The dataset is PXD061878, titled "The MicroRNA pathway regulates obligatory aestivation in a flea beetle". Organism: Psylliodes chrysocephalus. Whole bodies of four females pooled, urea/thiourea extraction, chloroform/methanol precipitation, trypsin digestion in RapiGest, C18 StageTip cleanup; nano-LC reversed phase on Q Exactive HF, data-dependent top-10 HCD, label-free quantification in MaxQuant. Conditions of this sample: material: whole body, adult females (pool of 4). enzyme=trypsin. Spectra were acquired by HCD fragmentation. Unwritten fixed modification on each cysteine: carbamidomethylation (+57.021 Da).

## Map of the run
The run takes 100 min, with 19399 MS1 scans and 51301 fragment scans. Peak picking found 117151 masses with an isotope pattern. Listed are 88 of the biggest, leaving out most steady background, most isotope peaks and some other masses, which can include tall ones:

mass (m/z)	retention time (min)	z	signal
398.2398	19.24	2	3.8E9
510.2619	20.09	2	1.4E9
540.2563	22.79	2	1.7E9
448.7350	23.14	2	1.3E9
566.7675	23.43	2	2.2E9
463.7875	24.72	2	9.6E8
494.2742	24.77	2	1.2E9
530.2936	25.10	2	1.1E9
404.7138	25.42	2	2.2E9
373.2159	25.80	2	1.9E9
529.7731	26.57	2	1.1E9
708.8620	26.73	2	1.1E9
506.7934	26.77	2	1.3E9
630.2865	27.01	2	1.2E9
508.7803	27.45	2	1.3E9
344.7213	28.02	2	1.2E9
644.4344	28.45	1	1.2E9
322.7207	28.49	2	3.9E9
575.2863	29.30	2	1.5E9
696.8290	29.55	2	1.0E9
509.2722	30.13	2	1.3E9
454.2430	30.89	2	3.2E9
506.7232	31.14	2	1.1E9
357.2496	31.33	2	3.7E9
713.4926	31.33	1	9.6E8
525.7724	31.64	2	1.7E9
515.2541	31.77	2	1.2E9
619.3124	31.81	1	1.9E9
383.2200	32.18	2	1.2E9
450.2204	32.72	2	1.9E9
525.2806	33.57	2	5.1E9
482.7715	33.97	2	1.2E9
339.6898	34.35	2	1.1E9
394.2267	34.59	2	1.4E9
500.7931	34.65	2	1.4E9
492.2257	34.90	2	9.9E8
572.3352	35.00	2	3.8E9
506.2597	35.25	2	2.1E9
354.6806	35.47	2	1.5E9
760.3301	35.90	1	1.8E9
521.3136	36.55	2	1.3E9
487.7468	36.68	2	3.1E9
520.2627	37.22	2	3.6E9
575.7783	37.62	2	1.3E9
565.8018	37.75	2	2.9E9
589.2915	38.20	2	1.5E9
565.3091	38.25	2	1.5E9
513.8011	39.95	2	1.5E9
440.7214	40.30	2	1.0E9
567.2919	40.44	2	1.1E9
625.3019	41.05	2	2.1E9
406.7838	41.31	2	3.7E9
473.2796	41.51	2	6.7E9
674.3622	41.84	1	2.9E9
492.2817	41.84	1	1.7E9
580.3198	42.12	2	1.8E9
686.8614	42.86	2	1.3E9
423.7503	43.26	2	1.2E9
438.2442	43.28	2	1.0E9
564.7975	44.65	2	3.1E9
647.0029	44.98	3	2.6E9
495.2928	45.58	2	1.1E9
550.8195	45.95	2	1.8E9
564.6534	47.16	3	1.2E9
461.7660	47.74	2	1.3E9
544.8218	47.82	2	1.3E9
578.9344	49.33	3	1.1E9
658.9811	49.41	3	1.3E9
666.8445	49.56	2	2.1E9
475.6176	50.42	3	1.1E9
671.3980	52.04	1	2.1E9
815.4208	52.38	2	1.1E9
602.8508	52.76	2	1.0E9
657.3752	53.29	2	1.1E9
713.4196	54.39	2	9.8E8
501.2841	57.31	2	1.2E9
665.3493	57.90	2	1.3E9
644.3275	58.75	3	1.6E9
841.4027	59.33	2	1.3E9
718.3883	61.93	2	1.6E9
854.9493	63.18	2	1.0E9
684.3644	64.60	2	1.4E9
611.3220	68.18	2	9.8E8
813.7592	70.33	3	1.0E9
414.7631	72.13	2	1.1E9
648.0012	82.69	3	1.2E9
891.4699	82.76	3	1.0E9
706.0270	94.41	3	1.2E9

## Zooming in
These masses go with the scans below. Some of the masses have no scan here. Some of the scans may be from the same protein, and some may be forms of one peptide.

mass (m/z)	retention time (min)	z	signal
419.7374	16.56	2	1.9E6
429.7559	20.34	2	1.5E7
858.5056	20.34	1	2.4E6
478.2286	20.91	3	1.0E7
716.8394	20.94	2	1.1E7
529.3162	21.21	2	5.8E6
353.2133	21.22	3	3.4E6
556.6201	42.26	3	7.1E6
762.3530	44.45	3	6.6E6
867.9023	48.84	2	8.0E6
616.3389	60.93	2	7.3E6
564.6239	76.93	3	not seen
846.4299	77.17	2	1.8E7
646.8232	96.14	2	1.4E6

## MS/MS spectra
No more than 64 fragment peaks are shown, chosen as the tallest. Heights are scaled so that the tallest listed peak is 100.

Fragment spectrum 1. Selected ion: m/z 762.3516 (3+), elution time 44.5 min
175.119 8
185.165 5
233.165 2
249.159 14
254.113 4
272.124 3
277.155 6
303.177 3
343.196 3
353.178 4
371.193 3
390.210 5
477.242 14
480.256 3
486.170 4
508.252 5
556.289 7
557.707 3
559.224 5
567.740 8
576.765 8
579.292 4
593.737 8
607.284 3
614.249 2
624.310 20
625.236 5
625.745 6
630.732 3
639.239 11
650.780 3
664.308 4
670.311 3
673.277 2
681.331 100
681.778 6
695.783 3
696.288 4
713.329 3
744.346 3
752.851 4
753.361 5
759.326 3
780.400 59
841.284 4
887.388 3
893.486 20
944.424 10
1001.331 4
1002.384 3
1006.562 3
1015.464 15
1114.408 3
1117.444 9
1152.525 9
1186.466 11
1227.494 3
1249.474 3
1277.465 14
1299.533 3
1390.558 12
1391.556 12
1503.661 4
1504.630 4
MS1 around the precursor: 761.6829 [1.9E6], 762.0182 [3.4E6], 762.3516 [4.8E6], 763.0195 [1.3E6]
Best candidate: YISEHEQDDCLLVGFSSQR with an M+2 precursor (very strong, 99%)
Explained peaks: 175.119 is y1, 303.177 is y2, 390.210 is y3, 477.242 is y4, 624.310 is y5, 681.331 is y6, 780.400 is y7, 893.486 is y8, 1006.562 is y9, 277.155 is b2, 759.326 is b6, 887.388 is b7, 1117.444 is b9, 559.224 is b9++, 1277.465 is b10, 639.239 is b10++, 1390.558 is b11, 695.783 is b11++, 607.284 is y5-NH3, 664.308 is y6-NH3, 630.732 is b10-NH3++, 249.159 is a2, 1249.474 is a10, 696.288 is b11++ iso1, 1391.556 is b11 iso1

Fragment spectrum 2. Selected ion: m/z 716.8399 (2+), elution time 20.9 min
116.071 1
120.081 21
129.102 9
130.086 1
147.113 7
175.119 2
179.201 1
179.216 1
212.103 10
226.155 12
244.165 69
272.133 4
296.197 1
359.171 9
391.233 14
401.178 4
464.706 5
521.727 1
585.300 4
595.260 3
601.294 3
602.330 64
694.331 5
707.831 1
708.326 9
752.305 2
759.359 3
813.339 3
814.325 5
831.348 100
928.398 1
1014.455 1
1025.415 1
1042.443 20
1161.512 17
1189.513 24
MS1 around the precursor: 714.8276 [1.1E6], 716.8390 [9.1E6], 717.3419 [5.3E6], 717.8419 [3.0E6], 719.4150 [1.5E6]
Best candidate: RDETVDDPNFPK (very strong, 99%)
Explained peaks: 147.113 is y1, 244.165 is y2, 391.233 is y3, 602.330 is y5, 272.133 is b2, 401.178 is b3, 601.294 is b5, 831.348 is b7, 928.398 is b8, 464.706 is b8++, 1042.443 is b9, 521.727 is b9++, 1189.513 is b10, 595.260 is b10++, 129.102 is y1-H2O, 130.086 is y1-NH3, 226.155 is y2-H2O, 585.300 is y5-NH3, 813.339 is b7-H2O, 814.325 is b7-NH3, 1025.415 is b9-NH3, 1014.455 is a9, 1161.512 is a10, 707.831 is precursor-H2O++, 708.326 is precursor-NH3++, 212.103 is PN internal, 359.171 is PNF internal, 120.081 is imm(F)

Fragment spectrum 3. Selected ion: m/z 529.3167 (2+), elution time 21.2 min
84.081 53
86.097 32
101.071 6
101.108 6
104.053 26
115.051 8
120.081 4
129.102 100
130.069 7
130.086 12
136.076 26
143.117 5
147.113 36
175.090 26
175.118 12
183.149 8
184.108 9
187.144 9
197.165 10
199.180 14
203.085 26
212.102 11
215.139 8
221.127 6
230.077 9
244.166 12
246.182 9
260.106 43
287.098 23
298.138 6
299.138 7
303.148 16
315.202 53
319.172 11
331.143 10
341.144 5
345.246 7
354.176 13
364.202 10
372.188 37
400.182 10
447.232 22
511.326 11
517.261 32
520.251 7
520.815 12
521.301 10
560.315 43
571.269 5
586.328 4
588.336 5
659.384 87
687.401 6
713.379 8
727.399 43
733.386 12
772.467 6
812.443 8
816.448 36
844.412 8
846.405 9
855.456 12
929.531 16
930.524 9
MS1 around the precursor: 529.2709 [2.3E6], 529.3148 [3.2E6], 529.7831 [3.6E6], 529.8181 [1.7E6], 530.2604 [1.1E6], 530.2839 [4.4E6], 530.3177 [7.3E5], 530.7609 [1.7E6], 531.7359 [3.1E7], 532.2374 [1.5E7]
Best candidate: KIEVQDVVK (very strong, 99%)
Explained peaks: 147.113 is y1, 246.182 is y2, 345.246 is y3, 588.336 is y5, 687.401 is y6, 816.448 is y7, 929.531 is y8, 713.379 is b6, 812.443 is b7, 129.102 is y1-H2O, 130.086 is y1-NH3, 101.108 is a1, 84.081 is imm(K-NH3), 86.097 is imm(L/I), 101.071 is imm(Q)

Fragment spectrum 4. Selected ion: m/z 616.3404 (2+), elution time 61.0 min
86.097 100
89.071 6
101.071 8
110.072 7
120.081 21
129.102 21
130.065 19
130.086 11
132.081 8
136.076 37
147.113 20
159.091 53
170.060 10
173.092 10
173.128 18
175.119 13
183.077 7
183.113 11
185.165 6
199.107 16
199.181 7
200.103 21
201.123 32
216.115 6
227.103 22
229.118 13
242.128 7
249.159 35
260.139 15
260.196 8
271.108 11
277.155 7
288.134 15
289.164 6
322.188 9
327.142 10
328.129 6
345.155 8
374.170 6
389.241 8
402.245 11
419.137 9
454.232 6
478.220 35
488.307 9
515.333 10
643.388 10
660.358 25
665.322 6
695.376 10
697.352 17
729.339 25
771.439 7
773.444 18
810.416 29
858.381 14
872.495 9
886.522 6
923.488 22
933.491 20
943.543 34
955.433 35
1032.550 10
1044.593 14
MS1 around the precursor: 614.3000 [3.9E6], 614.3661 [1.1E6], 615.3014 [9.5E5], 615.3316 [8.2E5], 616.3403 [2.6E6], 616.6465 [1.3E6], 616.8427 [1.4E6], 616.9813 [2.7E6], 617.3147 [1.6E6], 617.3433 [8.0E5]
Best candidate: WTGLIGDVLEK with an M+1 precursor (very strong, 98%)
Explained peaks: 147.113 is y1, 389.241 is y3, 488.307 is y4, 660.358 is y6, 773.444 is y7, 886.522 is y8, 943.543 is y9, 1044.593 is y10, 288.134 is b2, 345.155 is b3, 129.102 is y1-H2O, 130.086 is y1-NH3, 327.142 is b3-H2O, 260.139 is a2, 86.097 is imm(L/I), 159.091 is imm(W)

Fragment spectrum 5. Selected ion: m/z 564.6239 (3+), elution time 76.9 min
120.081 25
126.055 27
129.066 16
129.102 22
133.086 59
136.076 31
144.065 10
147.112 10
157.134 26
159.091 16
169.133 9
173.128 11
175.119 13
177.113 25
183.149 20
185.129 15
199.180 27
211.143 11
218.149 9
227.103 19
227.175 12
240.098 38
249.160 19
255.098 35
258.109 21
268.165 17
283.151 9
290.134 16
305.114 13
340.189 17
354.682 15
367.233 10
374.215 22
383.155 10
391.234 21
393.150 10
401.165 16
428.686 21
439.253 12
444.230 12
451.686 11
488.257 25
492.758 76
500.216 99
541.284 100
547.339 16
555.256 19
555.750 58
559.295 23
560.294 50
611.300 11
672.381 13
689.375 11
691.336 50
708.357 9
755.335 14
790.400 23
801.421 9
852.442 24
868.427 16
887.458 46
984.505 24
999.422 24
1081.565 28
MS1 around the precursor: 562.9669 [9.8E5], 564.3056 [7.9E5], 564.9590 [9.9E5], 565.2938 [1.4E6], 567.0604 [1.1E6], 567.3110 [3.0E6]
Best candidate: (+42.01)-TEQPLPPPVMWAQR (very strong, 99%)
Explained peaks: 175.119 is y1, 374.215 is y3, 560.294 is y4, 691.336 is y5, 790.400 is y6, 887.458 is y7, 444.230 is y7++, 984.505 is y8, 492.758 is y8++, 1081.565 is y9, 541.284 is y9++, 144.065 is b1, 401.165 is b3, 611.300 is b5, 708.357 is b6, 255.098 is b2-H2O, 383.155 is b3-H2O, 391.234 is PPPV internal, 159.091 is imm(W)

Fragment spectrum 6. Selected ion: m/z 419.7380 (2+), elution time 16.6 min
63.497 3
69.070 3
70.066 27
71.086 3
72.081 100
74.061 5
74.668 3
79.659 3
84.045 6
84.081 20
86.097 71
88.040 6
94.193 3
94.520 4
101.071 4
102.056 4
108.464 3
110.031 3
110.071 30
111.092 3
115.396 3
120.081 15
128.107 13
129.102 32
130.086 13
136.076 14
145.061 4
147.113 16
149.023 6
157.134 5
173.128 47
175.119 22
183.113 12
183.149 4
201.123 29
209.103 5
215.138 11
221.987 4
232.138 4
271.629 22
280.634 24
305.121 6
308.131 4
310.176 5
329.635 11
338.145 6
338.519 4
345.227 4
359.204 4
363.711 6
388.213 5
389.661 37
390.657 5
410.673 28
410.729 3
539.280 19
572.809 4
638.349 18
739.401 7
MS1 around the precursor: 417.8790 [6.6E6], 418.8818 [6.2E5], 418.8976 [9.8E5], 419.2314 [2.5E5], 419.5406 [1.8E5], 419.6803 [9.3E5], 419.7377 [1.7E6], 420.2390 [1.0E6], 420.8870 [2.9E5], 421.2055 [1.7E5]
Best candidate: VTVTQYK (strong, 85%); none of these (very weak, 15%)
Explained peaks: 147.113 is y1, 310.176 is y2, 539.280 is y4, 638.349 is y5, 739.401 is y6, 201.123 is b2, 129.102 is y1-H2O, 130.086 is y1-NH3, 183.113 is b2-H2O, 173.128 is a2, 410.729 is precursor-H2O++, 72.081 is imm(V), 74.061 is imm(T), 84.045 is imm(Q-NH3), 84.081 is imm(K-NH3), 101.071 is imm(Q), 136.076 is imm(Y)

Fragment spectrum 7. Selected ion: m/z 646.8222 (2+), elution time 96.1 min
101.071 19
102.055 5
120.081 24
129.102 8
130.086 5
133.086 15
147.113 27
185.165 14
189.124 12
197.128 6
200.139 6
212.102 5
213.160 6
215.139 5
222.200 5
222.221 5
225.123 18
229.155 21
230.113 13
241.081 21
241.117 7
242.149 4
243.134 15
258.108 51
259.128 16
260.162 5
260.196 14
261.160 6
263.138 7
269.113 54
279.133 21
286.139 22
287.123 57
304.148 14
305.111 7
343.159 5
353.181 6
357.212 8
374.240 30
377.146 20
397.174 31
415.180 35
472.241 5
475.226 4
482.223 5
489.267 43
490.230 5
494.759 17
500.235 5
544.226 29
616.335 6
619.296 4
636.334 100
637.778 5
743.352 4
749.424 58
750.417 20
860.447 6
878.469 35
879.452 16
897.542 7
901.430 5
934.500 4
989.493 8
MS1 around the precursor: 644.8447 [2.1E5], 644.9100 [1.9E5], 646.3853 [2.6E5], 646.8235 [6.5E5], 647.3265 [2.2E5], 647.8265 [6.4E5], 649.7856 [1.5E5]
Best candidate: unassigned

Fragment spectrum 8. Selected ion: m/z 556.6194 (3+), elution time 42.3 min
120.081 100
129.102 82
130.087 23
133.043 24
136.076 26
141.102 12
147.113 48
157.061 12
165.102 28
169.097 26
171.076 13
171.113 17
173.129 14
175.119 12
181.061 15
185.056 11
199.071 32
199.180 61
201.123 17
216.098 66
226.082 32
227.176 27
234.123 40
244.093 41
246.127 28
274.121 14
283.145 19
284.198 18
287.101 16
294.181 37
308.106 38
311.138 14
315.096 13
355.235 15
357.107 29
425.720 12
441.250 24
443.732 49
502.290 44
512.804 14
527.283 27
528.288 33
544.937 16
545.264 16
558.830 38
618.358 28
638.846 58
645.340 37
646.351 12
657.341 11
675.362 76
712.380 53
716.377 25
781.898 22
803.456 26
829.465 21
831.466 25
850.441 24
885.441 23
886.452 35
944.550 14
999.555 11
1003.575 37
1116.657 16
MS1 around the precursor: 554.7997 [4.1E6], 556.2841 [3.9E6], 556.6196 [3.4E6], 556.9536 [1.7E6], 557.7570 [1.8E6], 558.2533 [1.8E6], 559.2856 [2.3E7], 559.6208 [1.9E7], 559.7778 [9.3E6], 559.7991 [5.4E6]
Best candidate: NEFCLSIKPHFFK with an M+1 precursor (very strong, 99%)
Explained peaks: 147.113 is y1, 294.181 is y2, 441.250 is y3, 675.362 is y5, 803.456 is y6, 1003.575 is y8, 502.290 is y8++, 1116.657 is y9, 558.830 is y9++, 638.846 is y10++, 712.380 is y11++, 244.093 is b2, 129.102 is y1-H2O, 130.087 is y1-NH3, 226.082 is b2-H2O, 216.098 is a2, 120.081 is imm(F), 133.043 is imm(C(cam))

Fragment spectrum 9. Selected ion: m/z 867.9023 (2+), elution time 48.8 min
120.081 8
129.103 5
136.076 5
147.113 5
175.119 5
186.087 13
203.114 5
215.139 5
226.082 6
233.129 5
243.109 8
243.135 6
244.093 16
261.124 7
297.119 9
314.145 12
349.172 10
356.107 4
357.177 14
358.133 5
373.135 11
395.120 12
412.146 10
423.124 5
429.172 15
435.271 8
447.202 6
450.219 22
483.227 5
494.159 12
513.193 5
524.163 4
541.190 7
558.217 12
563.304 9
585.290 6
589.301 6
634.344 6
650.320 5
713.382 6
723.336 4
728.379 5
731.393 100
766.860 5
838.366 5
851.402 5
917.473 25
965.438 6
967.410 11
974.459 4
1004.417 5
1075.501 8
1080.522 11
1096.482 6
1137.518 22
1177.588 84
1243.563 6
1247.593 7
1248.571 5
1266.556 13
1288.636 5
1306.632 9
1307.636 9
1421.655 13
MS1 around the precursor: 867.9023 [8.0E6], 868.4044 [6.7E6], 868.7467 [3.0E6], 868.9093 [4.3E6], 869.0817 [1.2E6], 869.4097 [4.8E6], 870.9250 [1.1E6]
Best candidate: ANQDEPYWPALTSDK (very strong, 99%)
Explained peaks: 147.113 is y1, 349.172 is y3, 450.219 is y4, 563.304 is y5, 634.344 is y6, 731.393 is y7, 917.473 is y8, 1177.588 is y10, 589.301 is y10++, 1306.632 is y11, 1421.655 is y12, 186.087 is b2, 314.145 is b3, 429.172 is b4, 558.217 is b5, 1004.417 is b8, 129.103 is y1-H2O, 713.382 is y7-H2O, 297.119 is b3-NH3, 412.146 is b4-NH3, 541.190 is b5-NH3, 215.139 is LT internal, 233.129 is PY-CO internal, 243.109 is NQ internal, 244.093 is QD internal, 261.124 is PY internal, 373.135 is QDE internal, 447.202 is PYW internal, 585.290 is PALTSD internal, 728.379 is PYWPAL internal, 136.076 is imm(Y), 1307.636 is y11 iso1
Further peaks fit a co-eluting peptide: GHLDNISNNMFITATNADNGELNK, charge 3, m/z 868.41; its peaks: 851.402 is b8, 965.438 is b9, 974.459 is y9, 1075.501 is y10, 1096.482 is b10, 1247.593 is y12

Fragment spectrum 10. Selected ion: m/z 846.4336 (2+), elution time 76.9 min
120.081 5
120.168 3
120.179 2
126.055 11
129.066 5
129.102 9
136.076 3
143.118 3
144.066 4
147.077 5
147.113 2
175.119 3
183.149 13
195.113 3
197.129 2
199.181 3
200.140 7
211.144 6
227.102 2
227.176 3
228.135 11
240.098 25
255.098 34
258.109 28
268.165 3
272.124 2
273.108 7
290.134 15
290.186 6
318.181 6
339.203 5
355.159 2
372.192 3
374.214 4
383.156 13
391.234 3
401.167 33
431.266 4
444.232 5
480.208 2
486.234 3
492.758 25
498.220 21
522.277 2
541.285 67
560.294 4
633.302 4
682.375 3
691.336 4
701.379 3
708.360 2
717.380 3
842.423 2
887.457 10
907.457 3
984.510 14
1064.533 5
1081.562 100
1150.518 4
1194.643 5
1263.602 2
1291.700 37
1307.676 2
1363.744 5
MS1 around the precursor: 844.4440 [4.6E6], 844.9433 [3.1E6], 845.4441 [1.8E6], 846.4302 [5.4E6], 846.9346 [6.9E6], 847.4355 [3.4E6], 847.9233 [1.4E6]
The same neutral mass as scan 5, in a different charge state and at about the same time. The peaks in common include that scan's y4, y5, y7, y7++, y8, y8++, y9 and y9++.
Best candidate: (+42.01)-TEQPLPPPVMWAQR (very strong, 99%)
Explained peaks: 175.119 is y1, 374.214 is y3, 560.294 is y4, 691.336 is y5, 887.457 is y7, 444.232 is y7++, 984.510 is y8, 492.758 is y8++, 1081.562 is y9, 541.285 is y9++, 1194.643 is y10, 1291.700 is y11, 144.066 is b1, 273.108 is b2, 401.167 is b3, 498.220 is b4, 708.360 is b6, 1064.533 is y9-NH3, 255.098 is b2-H2O, 383.156 is b3-H2O, 480.208 is b4-H2O, 183.149 is PL-CO internal, 195.113 is PP internal, 197.129 is PV internal, 211.144 is PL internal, 240.098 is EQ-H2O internal, 258.109 is EQ internal, 339.203 is QPL internal, 355.159 is EQP internal, 391.234 is PPPV internal, 522.277 is PPPVM internal

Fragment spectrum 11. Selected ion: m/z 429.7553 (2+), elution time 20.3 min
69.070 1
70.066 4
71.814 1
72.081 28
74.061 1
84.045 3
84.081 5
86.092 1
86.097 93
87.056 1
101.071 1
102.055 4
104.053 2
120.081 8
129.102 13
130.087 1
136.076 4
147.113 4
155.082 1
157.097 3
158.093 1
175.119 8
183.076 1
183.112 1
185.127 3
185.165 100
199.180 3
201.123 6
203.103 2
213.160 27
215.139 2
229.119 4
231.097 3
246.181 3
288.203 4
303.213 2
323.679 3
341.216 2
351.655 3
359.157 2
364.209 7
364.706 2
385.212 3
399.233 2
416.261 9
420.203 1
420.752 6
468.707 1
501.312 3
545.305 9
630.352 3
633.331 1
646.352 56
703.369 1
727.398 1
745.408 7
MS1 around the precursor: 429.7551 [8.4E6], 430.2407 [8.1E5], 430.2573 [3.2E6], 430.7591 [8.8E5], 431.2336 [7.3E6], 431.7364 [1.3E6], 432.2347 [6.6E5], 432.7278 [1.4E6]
Best candidate: LVTEQLR (very strong, 99%)
Explained peaks: 175.119 is y1, 288.203 is y2, 416.261 is y3, 545.305 is y4, 646.352 is y5, 323.679 is y5++, 213.160 is b2, 158.093 is y1-NH3, 399.233 is y3-NH3, 364.209 is y6-H2O++, 185.165 is a2, 420.752 is precursor-H2O++, 183.112 is VT-H2O internal, 201.123 is VT internal, 203.103 is TE-CO internal, 231.097 is TE internal, 359.157 is TEQ internal, 72.081 is imm(V), 74.061 is imm(T), 84.045 is imm(E-H2O), 86.097 is imm(L/I), 101.071 is imm(Q), 102.055 is imm(E)

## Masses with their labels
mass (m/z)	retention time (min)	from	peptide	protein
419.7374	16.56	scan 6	VTVTQYK	Tubulin polymerization-promoting protein homolog (A0A9P0D5M3)
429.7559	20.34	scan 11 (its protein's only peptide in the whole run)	LVTEQLR	CIDE-N domain-containing protein (A0A9P0GHS6) (rests on one peptide)
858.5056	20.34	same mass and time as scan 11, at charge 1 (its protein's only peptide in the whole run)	LVTEQLR	CIDE-N domain-containing protein (A0A9P0GHS6) (rests on one peptide)
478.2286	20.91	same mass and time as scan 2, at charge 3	RDETVDDPNFPK	Uncharacterized protein (A0A9P0D1B3)
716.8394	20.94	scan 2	RDETVDDPNFPK	Uncharacterized protein (A0A9P0D1B3)
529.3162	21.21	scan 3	KIEVQDVVK	Tubulin polymerization-promoting protein homolog (A0A9P0D5M3)
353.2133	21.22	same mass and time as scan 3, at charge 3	KIEVQDVVK	Tubulin polymerization-promoting protein homolog (A0A9P0D5M3)
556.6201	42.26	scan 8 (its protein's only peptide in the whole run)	NEFCLSIKPHFFK with an M+1 precursor	C-type lectin domain-containing protein (A0A9P0G791) (rests on one peptide)
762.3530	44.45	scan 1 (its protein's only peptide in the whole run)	YISEHEQDDCLLVGFSSQR with an M+2 precursor	CIDE-N domain-containing protein (A0A9P0GHS6) (rests on one peptide)
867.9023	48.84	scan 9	ANQDEPYWPALTSDK	CS domain-containing protein (A0A9P0CSV0)
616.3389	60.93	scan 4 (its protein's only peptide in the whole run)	WTGLIGDVLEK with an M+1 precursor	Glutamate receptor ionotropic, kainate 2 (A0A9P0G6A4) (rests on one peptide)
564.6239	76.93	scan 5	(+42.01)-TEQPLPPPVMWAQR	CS domain-containing protein (A0A9P0CSV0)
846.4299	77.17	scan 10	(+42.01)-TEQPLPPPVMWAQR	CS domain-containing protein (A0A9P0CSV0)
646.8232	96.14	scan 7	unknown	-

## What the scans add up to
- Scans 1 and 11: 2 peptides of CIDE-N domain-containing protein (PSYICH_LOCUS14068, A0A9P0GHS6). These scans cover residues 11-17 and 37-55 of its 272 residues.
- Scans 3 and 6: 2 peptides of Tubulin polymerization-promoting protein homolog (PSYICH_LOCUS12262, A0A9P0D5M3). These scans cover residues 393-399 and 410-418 of its 494 residues.
- Scans 5, 9 and 10: 2 peptides of CS domain-containing protein (PSYICH_LOCUS5678, A0A9P0CSV0). These scans cover residues 2-15 and 84-98 of its 171 residues.